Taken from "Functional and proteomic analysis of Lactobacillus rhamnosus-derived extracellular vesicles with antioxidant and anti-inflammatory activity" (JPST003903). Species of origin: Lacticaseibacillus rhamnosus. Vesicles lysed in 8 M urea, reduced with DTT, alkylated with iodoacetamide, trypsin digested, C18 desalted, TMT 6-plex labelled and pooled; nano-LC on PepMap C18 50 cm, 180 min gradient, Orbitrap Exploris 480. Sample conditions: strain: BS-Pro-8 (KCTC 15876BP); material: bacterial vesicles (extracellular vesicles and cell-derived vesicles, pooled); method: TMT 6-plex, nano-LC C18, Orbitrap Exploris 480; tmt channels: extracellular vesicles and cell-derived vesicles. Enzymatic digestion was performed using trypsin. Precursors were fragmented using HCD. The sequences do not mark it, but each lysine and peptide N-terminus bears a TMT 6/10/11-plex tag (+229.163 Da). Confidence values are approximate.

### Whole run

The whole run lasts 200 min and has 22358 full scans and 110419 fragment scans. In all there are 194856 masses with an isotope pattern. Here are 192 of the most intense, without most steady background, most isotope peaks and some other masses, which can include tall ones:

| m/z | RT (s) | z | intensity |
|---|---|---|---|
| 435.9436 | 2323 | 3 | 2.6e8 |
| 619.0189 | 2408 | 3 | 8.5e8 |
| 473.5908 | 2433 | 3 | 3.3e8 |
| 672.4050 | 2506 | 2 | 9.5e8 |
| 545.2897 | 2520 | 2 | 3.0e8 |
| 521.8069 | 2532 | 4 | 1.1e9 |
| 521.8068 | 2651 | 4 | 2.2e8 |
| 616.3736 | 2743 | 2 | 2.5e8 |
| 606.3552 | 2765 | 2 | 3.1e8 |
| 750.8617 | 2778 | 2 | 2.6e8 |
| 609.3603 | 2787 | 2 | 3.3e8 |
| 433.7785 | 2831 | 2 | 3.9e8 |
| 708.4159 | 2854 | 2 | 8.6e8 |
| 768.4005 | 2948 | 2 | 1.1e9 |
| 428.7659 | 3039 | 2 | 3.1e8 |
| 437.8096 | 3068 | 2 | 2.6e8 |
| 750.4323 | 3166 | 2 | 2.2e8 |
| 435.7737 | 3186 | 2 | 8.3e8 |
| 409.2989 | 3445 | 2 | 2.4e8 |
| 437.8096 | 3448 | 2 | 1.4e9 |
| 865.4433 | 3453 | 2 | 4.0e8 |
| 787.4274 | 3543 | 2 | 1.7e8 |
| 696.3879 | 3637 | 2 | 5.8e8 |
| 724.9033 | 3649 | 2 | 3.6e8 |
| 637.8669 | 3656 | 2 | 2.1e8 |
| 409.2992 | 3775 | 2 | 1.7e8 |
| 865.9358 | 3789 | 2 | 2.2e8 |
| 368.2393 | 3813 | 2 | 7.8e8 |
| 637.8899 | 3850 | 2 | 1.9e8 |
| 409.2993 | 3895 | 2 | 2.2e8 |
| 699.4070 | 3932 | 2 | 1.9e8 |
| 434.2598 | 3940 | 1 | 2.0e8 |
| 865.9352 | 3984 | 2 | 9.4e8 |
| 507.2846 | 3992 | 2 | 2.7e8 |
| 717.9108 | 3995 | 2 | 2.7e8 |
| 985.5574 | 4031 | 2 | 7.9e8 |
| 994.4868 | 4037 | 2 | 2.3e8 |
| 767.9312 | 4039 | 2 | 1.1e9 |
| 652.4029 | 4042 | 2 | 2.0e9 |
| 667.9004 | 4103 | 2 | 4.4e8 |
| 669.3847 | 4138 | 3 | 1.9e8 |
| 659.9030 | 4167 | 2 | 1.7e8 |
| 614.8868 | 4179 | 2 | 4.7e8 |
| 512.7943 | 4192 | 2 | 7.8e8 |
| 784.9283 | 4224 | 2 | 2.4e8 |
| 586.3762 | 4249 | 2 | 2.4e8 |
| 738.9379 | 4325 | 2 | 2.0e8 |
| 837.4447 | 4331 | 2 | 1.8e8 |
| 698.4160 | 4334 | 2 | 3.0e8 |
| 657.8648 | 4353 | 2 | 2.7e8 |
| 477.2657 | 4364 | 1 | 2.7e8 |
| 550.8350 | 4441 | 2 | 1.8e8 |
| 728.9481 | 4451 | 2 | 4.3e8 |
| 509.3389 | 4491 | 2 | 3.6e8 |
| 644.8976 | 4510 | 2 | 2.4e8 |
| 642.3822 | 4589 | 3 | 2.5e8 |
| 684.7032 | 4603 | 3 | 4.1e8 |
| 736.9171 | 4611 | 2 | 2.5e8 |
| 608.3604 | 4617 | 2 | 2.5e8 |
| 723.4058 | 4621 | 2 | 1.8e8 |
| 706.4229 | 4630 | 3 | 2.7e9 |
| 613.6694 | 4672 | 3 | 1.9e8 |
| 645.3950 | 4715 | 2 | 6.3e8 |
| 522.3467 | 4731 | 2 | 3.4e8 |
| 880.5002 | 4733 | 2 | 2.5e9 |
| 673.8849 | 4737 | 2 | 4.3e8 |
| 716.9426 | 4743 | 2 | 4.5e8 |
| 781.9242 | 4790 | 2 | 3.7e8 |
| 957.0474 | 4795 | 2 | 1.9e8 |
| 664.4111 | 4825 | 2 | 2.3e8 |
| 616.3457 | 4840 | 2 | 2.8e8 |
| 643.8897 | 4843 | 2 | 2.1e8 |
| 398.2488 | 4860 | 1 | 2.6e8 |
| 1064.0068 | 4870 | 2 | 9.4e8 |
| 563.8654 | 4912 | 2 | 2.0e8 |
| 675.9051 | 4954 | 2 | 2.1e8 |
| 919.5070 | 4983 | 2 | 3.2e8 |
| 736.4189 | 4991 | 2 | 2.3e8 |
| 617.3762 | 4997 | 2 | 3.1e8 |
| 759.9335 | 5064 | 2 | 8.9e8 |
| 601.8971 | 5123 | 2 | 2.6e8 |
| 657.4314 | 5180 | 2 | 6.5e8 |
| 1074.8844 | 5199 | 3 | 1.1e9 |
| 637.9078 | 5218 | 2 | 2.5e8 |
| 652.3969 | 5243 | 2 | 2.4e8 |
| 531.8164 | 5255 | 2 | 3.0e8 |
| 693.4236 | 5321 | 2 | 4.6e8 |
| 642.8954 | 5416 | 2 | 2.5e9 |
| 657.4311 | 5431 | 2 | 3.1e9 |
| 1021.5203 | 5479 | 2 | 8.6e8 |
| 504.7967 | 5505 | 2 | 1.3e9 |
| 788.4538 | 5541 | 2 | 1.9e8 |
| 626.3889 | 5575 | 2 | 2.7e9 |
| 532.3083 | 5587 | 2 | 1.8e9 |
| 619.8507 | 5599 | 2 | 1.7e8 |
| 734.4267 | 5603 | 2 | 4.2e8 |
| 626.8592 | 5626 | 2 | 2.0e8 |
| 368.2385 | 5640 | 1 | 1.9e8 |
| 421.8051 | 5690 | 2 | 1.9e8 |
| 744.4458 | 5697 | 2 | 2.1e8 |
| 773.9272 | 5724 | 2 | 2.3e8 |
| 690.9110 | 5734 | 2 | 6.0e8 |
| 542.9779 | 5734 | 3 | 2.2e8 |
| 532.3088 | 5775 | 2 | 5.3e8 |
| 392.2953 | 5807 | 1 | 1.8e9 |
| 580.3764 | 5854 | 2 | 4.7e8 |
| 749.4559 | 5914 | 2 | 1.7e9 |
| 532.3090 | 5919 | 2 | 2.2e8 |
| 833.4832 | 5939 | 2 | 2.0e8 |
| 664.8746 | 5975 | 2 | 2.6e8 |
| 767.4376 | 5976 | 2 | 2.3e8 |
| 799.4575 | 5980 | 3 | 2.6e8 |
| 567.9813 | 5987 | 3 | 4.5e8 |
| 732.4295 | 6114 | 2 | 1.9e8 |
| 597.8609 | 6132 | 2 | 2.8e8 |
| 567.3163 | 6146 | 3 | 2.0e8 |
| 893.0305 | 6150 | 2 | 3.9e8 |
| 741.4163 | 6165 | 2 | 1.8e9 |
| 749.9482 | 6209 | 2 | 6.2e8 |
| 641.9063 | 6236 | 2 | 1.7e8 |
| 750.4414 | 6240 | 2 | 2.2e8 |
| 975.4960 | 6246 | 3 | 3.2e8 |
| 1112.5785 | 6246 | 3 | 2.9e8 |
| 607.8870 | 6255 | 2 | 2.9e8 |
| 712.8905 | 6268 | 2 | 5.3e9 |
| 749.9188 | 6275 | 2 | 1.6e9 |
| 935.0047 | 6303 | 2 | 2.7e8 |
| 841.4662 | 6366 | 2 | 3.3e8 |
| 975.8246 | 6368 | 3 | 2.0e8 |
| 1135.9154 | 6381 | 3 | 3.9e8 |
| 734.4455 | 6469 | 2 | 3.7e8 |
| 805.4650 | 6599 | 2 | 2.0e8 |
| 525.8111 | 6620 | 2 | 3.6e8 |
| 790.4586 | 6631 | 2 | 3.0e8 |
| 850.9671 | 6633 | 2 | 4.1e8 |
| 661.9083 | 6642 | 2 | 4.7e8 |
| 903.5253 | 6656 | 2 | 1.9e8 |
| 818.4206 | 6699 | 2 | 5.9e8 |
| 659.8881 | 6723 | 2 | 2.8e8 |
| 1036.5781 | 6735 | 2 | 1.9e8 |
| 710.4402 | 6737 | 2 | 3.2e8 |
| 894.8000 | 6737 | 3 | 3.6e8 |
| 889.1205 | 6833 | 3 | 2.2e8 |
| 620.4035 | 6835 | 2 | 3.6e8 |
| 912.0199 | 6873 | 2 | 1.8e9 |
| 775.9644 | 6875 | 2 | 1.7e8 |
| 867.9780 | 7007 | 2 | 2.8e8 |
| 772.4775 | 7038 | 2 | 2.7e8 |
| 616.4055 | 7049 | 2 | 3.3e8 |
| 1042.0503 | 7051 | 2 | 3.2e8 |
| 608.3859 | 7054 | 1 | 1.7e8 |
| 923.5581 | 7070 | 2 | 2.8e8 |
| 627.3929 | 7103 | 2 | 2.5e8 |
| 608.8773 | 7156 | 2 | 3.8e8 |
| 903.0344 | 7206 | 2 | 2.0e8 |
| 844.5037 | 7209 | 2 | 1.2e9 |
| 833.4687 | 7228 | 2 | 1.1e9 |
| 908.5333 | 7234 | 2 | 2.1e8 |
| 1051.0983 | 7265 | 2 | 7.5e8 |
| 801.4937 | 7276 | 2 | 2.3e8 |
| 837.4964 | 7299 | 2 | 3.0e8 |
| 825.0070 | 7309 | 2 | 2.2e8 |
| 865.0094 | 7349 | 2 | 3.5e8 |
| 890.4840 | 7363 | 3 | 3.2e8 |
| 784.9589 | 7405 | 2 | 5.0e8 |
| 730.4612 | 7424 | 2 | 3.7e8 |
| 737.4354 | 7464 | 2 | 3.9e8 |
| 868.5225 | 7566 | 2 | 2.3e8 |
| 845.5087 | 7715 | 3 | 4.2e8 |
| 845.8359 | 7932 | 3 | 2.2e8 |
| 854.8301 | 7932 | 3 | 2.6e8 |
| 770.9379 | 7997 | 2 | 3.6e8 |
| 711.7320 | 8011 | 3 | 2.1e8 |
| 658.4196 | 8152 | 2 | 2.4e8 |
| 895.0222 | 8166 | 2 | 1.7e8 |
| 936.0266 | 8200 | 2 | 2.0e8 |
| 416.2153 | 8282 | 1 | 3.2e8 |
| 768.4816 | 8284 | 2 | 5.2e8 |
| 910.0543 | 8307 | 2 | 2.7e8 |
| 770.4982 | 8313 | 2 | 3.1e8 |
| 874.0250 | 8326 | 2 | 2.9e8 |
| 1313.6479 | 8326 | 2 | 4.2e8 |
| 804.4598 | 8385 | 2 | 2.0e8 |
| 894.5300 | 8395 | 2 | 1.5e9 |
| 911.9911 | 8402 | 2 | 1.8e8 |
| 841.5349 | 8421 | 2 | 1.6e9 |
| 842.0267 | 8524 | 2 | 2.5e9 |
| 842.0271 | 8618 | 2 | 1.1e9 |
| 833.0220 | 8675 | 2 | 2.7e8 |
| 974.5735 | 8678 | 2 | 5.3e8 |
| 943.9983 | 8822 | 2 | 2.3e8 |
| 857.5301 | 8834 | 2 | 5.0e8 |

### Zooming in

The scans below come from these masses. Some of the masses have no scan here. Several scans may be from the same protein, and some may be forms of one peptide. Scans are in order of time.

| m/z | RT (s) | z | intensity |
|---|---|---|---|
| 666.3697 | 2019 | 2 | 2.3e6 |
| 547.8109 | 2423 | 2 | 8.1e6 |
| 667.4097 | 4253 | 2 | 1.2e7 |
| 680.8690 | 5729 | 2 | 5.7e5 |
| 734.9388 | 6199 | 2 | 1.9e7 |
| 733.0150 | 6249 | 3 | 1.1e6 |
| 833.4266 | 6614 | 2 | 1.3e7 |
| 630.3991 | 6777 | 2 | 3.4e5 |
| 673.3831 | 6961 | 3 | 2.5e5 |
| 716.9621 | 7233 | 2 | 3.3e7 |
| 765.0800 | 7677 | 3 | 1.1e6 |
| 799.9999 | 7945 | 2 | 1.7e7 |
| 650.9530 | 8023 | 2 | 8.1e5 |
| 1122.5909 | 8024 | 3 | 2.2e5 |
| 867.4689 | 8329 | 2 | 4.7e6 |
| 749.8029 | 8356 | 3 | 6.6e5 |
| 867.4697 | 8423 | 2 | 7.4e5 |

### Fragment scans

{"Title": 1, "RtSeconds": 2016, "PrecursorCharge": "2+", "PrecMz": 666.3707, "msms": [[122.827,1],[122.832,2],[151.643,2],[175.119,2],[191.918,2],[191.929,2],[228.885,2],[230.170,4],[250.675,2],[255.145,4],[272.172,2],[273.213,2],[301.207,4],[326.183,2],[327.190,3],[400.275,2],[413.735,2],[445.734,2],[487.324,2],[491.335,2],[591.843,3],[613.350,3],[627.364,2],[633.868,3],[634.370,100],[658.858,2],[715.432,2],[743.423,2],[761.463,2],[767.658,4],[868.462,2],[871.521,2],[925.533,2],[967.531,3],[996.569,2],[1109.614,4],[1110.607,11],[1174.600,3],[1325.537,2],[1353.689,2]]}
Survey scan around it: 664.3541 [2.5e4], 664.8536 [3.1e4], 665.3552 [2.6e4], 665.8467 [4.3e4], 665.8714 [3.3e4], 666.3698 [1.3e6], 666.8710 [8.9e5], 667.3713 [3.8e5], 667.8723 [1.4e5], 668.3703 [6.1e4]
Peptide candidates:
  AVTNQM[Oxidation]VAPR (prob. 85%)
Source protein: ATP synthase subunit delta (atpH, A0AAX0K3I6)
Matched peaks: y1 (175.119); intact tag (230.170); y2-NH3 (255.145); y2 (272.172); a1 (273.213); b1 (301.207); y3-NH3 (326.183); b2 (400.275); parent-CH4SO 2+ (634.370); a5 (715.432); b5 (743.423); y8-CH4SO (868.462); b7-CH4SO (925.533); y9-CH4SO (967.531); b8-CH4SO (996.569)

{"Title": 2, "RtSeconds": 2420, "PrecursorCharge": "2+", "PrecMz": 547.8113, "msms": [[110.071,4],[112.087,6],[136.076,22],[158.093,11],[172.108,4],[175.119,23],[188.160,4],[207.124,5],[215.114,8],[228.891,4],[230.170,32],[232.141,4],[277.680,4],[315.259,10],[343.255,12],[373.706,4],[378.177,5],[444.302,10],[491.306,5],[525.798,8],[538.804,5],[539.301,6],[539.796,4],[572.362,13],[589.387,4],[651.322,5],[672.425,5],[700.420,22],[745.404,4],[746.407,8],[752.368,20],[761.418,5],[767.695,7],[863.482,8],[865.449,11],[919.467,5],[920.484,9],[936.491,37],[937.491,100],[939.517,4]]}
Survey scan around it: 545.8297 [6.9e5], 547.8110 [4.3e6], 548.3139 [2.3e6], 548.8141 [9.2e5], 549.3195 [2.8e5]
Peptide candidates:
  LTQQYGR (prob. 99%)
Source protein: ATP synthase subunit delta (atpH, A0AAX0K3I6)
Matched peaks: imm(R-NH3) (112.087); imm(Y) (136.076); y1-NH3 (158.093); y1 (175.119); y2-NH3 (215.114); intact tag (230.170); y2 (232.141); a1 (315.259); b1 (343.255); y3-NH3 (378.177); b2 (444.302); parent-H2O 2+ (538.804); parent-NH3 2+ (539.301); b3 (572.362); y5 (651.322); a4 (672.425); b4 (700.420); y6 (752.368); b5 (863.482)

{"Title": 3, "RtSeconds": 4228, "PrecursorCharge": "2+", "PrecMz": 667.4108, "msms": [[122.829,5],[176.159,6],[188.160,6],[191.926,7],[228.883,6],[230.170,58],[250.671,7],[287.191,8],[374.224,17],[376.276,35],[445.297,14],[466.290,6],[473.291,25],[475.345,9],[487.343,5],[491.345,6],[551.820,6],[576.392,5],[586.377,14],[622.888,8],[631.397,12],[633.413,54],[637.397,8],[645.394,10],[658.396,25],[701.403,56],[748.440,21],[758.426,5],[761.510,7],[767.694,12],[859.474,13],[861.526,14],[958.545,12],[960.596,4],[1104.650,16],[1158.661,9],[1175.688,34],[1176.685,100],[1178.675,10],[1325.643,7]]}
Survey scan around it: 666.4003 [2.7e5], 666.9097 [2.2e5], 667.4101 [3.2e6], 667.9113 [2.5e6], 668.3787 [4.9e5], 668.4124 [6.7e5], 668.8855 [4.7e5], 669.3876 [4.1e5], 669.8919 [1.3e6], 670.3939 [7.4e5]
Peptide candidates:
  GSVIDGTVK (prob. 99%)
Source protein: ATP synthase subunit delta (atpH, A0AAX0K3I6)
Matched peaks: intact tag (230.170); b1 (287.191); b2 (374.224); y1 (376.276); a3 (445.297); b3 (473.291); y2 (475.345); y3 (576.392); b4 (586.377); y4 (633.413); b5 (701.403); y5 (748.440); b6 (758.426); b7 (859.474); y6 (861.526); b8 (958.545); y7 (960.596)

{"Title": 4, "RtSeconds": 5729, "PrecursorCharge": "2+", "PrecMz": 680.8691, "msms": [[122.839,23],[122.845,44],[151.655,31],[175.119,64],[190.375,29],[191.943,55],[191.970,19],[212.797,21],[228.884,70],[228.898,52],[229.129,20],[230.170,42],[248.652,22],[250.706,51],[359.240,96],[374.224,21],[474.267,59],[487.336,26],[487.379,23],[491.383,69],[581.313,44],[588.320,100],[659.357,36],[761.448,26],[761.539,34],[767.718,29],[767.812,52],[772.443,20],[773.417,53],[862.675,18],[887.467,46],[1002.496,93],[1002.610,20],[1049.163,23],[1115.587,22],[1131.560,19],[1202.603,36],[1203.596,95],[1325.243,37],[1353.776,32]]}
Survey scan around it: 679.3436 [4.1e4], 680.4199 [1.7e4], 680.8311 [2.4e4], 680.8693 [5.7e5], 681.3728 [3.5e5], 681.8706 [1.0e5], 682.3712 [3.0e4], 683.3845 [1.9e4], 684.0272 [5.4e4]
Peptide candidates:
  GSVDALDDLAR (prob. 99%)
Source protein: NAD(P)-binding domain-containing protein (HWN39_12095, A0A7Y7UJK3)
Matched peaks: y1 (175.119); y2-NH3 (229.129); intact tag (230.170); y3 (359.240); b2 (374.224); y4 (474.267); b4 (588.320); b5 (659.357); b6 (772.443); y7 (773.417); b7 (887.467); b8 (1002.496); b9 (1115.587)

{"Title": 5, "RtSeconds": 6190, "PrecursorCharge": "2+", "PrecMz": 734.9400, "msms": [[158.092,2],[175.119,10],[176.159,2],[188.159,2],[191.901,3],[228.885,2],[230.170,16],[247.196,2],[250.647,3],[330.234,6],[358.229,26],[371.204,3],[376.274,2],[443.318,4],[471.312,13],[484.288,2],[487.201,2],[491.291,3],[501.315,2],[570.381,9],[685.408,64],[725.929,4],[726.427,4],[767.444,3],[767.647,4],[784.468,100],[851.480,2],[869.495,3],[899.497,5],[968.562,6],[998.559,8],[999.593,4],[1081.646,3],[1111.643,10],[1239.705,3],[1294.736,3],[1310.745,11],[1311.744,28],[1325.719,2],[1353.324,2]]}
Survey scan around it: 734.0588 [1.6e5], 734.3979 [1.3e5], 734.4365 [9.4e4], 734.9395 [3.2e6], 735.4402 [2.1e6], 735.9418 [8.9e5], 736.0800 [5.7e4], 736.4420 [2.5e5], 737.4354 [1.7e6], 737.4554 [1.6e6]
Peptide candidates:
  QIVDPSVIGGVR (prob. 99%)
Source protein: ATP synthase subunit delta (atpH, A0AAX0K3I6)
Matched peaks: y1-NH3 (158.092); y1 (175.119); intact tag (230.170); a1 (330.234); b1 (358.229); y4-NH3 (371.204); a2 (443.318); b2 (471.312); y5-NH3 (484.288); y5 (501.315); b3 (570.381); b4 (685.408); parent-H2O 2+ (725.929); parent-NH3 2+ (726.427); y8-NH3 (767.444); y8 (784.468); b6-H2O (851.480); b6 (869.495); y9 (899.497); b7 (968.562); y10 (998.559); b8 (1081.646); y11 (1111.643)

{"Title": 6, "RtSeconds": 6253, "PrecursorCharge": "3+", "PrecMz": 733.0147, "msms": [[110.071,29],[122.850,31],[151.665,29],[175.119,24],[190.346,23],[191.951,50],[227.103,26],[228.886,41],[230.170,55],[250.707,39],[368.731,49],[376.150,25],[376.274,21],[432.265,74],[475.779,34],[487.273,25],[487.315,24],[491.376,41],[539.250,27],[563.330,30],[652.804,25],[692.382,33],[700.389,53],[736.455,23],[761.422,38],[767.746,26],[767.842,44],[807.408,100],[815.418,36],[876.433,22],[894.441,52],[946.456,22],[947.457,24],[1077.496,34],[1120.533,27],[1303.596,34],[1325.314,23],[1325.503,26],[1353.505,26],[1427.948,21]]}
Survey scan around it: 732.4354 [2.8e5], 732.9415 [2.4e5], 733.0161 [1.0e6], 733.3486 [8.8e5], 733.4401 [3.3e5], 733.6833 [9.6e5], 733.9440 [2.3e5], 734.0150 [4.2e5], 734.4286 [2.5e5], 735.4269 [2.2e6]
Peptide candidates:
  TTPYDSPEMMDHFIQR (prob. 99%)
Source protein: Glycerophosphodiester phosphodiesterase (E6L36_05880, A0AB74IBK5)
Matched peaks: imm(H) (110.071); y1 (175.119); PE internal (227.103); intact tag (230.170); PYD internal (376.150); b2 (432.265); y8 2+ (539.250); y4 (563.330); b4 (692.382); y5 (700.389); b5 (807.408); y6 (815.418); b6-H2O (876.433); b6 (894.441); y7 (946.456); y7 13C (947.457); y8 (1077.496); b8 (1120.533); y10 (1303.596)

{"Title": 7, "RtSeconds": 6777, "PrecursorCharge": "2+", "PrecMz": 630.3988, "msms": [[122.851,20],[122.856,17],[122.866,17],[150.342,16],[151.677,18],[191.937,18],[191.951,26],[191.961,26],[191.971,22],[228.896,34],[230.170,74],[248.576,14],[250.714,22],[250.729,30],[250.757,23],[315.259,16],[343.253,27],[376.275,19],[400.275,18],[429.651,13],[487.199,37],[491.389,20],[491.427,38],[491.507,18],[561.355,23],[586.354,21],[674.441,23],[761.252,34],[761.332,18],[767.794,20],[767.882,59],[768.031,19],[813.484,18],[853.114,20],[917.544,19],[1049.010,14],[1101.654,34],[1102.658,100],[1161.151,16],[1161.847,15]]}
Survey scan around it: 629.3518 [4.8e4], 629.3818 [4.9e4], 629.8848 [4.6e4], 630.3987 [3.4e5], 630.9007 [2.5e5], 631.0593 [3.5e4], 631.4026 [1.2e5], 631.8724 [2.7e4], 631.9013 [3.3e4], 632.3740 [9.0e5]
Peptide candidates:
  IGWLNAK (prob. 99%)
Source protein: Glycerophosphodiester phosphodiesterase (BWR10_03745, A0AAX0K4T8)
Matched peaks: intact tag (230.170); a1 (315.259); b1 (343.253); y1 (376.275); b2 (400.275); y3 (561.355); b3 (586.354); y4 (674.441); b5 (813.484); y6 (917.544)

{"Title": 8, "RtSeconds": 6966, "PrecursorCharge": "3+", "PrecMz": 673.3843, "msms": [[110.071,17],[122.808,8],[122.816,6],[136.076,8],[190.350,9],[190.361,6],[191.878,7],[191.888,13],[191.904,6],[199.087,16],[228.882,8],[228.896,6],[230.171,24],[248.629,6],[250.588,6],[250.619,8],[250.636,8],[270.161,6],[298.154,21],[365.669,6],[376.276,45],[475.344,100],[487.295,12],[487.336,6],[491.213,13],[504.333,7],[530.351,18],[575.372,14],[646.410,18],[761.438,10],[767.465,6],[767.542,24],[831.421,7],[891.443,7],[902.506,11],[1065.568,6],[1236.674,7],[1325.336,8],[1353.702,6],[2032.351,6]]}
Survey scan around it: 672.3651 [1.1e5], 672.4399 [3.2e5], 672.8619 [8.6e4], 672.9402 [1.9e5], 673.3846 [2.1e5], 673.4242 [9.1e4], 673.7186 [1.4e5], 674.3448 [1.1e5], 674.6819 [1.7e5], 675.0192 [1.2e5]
Peptide candidates:
  IETTVEYIGHAAGAK (prob. 90%)
Source protein: Threonine/serine exporter-like N-terminal domain-containing protein (BWR10_14320, A0AAP7FYG0)
Matched peaks: imm(H) (110.071); imm(Y) (136.076); intact tag (230.171); y1 (376.276); y3 (504.333); y4 (575.372); y5 (646.410); b6 (902.506); b7 (1065.568)

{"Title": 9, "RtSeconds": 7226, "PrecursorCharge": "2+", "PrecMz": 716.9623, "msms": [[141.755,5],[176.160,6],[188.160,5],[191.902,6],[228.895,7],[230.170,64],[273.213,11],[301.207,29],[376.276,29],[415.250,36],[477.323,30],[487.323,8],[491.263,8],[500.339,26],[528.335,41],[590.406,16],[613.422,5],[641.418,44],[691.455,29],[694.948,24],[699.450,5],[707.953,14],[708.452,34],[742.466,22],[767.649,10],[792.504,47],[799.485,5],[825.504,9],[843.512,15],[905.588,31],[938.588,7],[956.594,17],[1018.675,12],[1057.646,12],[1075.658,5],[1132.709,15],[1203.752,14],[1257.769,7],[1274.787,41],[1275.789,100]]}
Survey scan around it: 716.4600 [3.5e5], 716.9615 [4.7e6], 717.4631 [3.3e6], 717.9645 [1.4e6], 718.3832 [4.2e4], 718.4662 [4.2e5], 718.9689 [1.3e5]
Peptide candidates:
  ANLLTTLTK (prob. 99%)
Source protein: ATP synthase subunit delta (atpH, A0AAX0K3I6)
Matched peaks: intact tag (230.170); a1 (273.213); b1 (301.207); y1 (376.276); b2 (415.250); y2 (477.323); a3 (500.339); b3 (528.335); y3 (590.406); a4 (613.422); b4 (641.418); y4 (691.455); parent-H2O 2+ (707.953); parent-NH3 2+ (708.452); b5 (742.466); y5 (792.504); b6-H2O (825.504); b6 (843.512); y6 (905.588); b7-H2O (938.588); b7 (956.594); y7 (1018.675); b8 (1057.646); y8 (1132.709)

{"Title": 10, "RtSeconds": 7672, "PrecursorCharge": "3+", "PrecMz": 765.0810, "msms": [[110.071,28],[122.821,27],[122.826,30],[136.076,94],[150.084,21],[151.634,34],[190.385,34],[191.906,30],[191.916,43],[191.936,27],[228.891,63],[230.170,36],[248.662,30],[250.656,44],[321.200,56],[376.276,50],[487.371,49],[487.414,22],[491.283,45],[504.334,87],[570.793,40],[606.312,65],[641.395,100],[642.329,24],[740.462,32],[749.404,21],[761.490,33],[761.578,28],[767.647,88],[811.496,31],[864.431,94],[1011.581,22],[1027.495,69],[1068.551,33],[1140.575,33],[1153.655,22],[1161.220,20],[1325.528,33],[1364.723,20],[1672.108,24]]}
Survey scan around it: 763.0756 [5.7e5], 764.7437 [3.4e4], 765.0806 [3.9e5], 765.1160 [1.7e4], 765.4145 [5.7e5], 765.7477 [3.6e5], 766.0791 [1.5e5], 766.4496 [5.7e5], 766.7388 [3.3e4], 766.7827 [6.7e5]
Peptide candidates:
  VASFDDYLAAAEAVHQK (prob. 99%)
Source protein: Glycerophosphodiester phosphodiesterase (E6L36_05880, A0AB74IBK5)
Matched peaks: imm(H) (110.071); imm(Y) (136.076); intact tag (230.170); y3 2+ (321.200); y1 (376.276); y2 (504.334); y3 (641.395); y4 (740.462); b5 (749.404); y5 (811.496); b6 (864.431); y7 (1011.581); b7 (1027.495); b8 (1140.575); y9 (1153.655)

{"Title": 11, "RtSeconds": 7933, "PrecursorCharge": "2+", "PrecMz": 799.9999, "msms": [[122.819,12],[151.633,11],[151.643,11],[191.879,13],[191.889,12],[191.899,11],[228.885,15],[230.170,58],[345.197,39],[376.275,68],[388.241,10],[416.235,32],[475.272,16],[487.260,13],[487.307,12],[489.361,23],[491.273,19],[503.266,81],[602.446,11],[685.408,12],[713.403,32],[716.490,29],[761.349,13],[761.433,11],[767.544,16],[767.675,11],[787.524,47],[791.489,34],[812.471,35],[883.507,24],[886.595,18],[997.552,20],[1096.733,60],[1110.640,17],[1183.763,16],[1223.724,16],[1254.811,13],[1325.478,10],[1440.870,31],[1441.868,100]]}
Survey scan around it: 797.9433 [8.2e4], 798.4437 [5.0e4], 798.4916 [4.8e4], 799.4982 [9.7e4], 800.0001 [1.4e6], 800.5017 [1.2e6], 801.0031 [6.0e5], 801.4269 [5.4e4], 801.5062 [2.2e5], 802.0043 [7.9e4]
Peptide candidates:
  DASPLVANLLK (prob. 99%)
Source protein: ATP synthase subunit delta (atpH, A0AAX0K3I6)
Matched peaks: intact tag (230.170); b1 (345.197); y1 (376.275); a2 (388.241); b2 (416.235); a3 (475.272); y2 (489.361); b3 (503.266); y3 (602.446); a5 (685.408); b5 (713.403); y4 (716.490); y5 (787.524); parent-NH3 2+ (791.489); b6 (812.471); b7 (883.507); y6 (886.595); b8 (997.552); y8 (1096.733); b9 (1110.640); y9 (1183.763); b10 (1223.724); y10 (1254.811)

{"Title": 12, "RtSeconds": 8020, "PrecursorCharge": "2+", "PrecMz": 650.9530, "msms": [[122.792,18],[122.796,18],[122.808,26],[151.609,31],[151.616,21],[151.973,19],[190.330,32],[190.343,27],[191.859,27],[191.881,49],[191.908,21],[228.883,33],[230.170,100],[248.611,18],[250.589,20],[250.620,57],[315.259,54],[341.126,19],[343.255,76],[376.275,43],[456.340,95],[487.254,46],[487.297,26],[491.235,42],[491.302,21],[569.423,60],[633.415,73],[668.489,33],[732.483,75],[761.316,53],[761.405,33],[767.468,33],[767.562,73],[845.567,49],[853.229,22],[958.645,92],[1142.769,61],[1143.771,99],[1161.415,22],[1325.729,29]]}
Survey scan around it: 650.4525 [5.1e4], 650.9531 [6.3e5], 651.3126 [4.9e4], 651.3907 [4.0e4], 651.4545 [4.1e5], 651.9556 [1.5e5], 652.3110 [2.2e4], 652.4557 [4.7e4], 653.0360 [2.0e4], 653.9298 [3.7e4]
Peptide candidates:
  ILIVGSLK (prob. 80%)
Source protein: Glycerophosphodiester phosphodiesterase (BWR10_03745, A0AAX0K4T8), if the peptide is right
Matched peaks: intact tag (230.170); a1 (315.259); b1 (343.255); y1 (376.275); b2 (456.340); b3 (569.423); y4 (633.415); b4 (668.489); y5 (732.483); y6 (845.567); y7 (958.645)

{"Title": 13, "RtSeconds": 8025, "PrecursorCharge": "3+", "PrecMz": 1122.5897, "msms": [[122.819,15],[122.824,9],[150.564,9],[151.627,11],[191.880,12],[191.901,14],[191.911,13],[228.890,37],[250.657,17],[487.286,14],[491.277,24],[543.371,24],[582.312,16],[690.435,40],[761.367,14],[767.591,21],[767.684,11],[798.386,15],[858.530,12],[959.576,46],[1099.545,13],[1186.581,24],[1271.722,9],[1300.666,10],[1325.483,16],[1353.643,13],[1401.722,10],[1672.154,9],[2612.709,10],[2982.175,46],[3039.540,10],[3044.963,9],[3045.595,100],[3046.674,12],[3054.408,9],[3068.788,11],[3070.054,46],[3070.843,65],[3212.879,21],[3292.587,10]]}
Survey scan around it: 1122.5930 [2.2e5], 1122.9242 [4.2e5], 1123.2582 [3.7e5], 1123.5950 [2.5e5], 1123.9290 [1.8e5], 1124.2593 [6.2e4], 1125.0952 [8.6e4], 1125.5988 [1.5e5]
Peptide candidates:
  TLVFPATPASGYTLESTTLSTTVTDQAHAR (prob. 90%)
Source protein: Glycerophosphodiester phosphodiesterase (E6L36_05880, A0AB74IBK5)
Matched peaks: b3 (543.371); y5 (582.312); b4 (690.435); y7 (798.386); b6 (858.530); b7 (959.576); y10 (1099.545); y11 (1186.581); b11 (1271.722)

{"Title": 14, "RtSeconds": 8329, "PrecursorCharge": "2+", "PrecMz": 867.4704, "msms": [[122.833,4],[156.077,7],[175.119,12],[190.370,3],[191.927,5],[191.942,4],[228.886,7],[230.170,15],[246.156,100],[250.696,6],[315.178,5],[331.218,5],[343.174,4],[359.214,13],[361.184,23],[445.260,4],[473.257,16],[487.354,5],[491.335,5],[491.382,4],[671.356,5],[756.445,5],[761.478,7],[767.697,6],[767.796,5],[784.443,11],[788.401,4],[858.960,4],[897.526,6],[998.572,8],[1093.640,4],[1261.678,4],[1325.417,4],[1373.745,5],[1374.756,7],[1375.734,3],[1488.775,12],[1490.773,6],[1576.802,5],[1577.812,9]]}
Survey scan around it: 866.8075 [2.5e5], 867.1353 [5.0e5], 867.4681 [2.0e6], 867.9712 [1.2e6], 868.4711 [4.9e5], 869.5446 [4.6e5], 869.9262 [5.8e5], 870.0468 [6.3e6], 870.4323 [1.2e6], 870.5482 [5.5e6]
Peptide candidates:
  ENPTILTIFDN[Deamidated]AR (prob. 99%)
Source protein: ATP synthase subunit delta (atpH, A0AAX0K3I6)
Matched peaks: y1 (175.119); intact tag (230.170); y2 (246.156); a1 (331.218); y3-H2O (343.174); b1 (359.214); y3 (361.184); a2 (445.260); b2 (473.257); b4 (671.356); a5 (756.445); b5 (784.443); parent-NH3 2+ (858.960); b6 (897.526); b7 (998.572); b8-H2O (1093.640); y11 (1261.678); b10 (1373.745); b10 13C (1374.756); y12 (1375.734); b11 (1488.775)

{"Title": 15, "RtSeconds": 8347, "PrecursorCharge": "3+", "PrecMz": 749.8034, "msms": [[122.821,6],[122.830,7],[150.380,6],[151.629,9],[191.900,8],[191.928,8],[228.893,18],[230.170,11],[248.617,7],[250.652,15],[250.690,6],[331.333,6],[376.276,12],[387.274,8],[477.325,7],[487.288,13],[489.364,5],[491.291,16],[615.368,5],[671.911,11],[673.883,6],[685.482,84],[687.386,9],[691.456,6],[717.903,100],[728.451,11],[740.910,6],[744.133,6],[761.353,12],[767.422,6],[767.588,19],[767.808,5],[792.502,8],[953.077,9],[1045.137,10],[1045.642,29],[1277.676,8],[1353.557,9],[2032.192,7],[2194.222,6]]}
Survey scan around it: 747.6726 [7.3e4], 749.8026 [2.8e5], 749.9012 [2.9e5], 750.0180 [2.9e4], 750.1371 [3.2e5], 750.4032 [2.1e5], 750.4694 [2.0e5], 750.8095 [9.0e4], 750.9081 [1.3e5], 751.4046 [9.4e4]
Against scan 9, the neutral mass is about 814.48 Da heavier. Shared peaks include that scan's y1, y2, y4 and y5.
Peptide candidates:
  ISAADKANLLTTLTK (prob. 99%)
Source protein: ATP synthase subunit delta (atpH, A0AAX0K3I6)
Matched peaks: intact tag (230.170); y1 (376.276); y2 (477.325); b8 2+ (615.368); b9 2+ (671.911); b5 (687.386); y4 (691.456); b10 2+ (728.451); parent-NH3 3+ (744.133); y5 (792.502); y14 2+ (953.077)

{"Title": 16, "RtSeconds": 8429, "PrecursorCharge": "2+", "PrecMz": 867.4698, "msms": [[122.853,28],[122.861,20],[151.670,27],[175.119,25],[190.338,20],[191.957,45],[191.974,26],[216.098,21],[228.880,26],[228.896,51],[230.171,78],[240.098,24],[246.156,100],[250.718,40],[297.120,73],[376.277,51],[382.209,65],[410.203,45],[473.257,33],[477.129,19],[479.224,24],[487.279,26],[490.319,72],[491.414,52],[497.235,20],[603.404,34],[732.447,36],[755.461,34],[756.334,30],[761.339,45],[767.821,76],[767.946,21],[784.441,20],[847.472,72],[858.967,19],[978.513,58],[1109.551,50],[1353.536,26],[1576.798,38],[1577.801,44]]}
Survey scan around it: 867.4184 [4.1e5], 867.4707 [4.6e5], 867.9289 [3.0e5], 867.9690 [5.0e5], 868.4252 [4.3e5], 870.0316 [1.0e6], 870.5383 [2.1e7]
The same precursor as scan 14, but 2 min later. Shared peaks include scan 14's b2, b5, y1 and y2.
Peptide candidates:
  ENPTILTIFDN[Deamidated]AR (prob. 60%)
Source protein: ATP synthase subunit delta (atpH, A0AAX0K3I6), if the peptide is right
Matched peaks: y1 (175.119); intact tag (230.171); y2 (246.156); y7-H2O 2+ (410.203); b2 (473.257); b5 (784.441); parent-NH3 2+ (858.967)

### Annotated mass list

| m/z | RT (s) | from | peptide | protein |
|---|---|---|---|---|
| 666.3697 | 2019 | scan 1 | AVTNQM[Oxidation]VAPR | atpH |
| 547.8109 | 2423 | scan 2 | LTQQYGR | atpH |
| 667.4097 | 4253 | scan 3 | GSVIDGTVK | atpH |
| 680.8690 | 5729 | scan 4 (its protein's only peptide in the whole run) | GSVDALDDLAR | NAD(P)-binding domain-containing protein (A0A7Y7UJK3) (rests on one peptide) |
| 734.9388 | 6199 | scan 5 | QIVDPSVIGGVR | atpH |
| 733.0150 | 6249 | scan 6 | TTPYDSPEMMDHFIQR | Glycerophosphodiester phosphodiesterase (A0AB74IBK5) |
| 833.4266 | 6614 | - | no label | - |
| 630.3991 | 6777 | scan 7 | IGWLNAK | Glycerophosphodiester phosphodiesterase (A0AAX0K4T8) |
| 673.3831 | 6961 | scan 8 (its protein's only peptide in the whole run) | IETTVEYIGHAAGAK | Threonine/serine exporter-like N-terminal domain-containing protein (A0AAP7FYG0) (rests on one peptide) |
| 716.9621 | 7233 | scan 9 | ANLLTTLTK | atpH |
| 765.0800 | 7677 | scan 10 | VASFDDYLAAAEAVHQK | Glycerophosphodiester phosphodiesterase (A0AB74IBK5) |
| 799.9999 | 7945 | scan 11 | DASPLVANLLK | atpH |
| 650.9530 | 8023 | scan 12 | ILIVGSLK (uncertain) | Glycerophosphodiester phosphodiesterase (A0AAX0K4T8), if the peptide is right |
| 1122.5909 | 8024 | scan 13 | TLVFPATPASGYTLESTTLSTTVTDQAHAR | Glycerophosphodiester phosphodiesterase (A0AB74IBK5) |
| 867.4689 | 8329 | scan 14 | ENPTILTIFDN[Deamidated]AR | atpH |
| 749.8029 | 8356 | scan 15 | ISAADKANLLTTLTK | atpH |
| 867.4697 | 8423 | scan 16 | ENPTILTIFDN[Deamidated]AR (uncertain) | atpH, if the peptide is right |

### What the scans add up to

- Scans 1, 2, 3, 5, 9, 11, 14 and 15: 8 peptides of ATP synthase subunit delta (atpH, A0AAX0K3I6). These scans cover residues 2-11, 42-87, 144-155 and 160-168 of its 181 residues. Scan 16 may belong here too.
- Scans 6, 10 and 13: 3 peptides of Glycerophosphodiester phosphodiesterase (E6L36_05880, A0AB74IBK5). These scans cover residues 433-449, 456-471 and 510-539 of its 605 residues.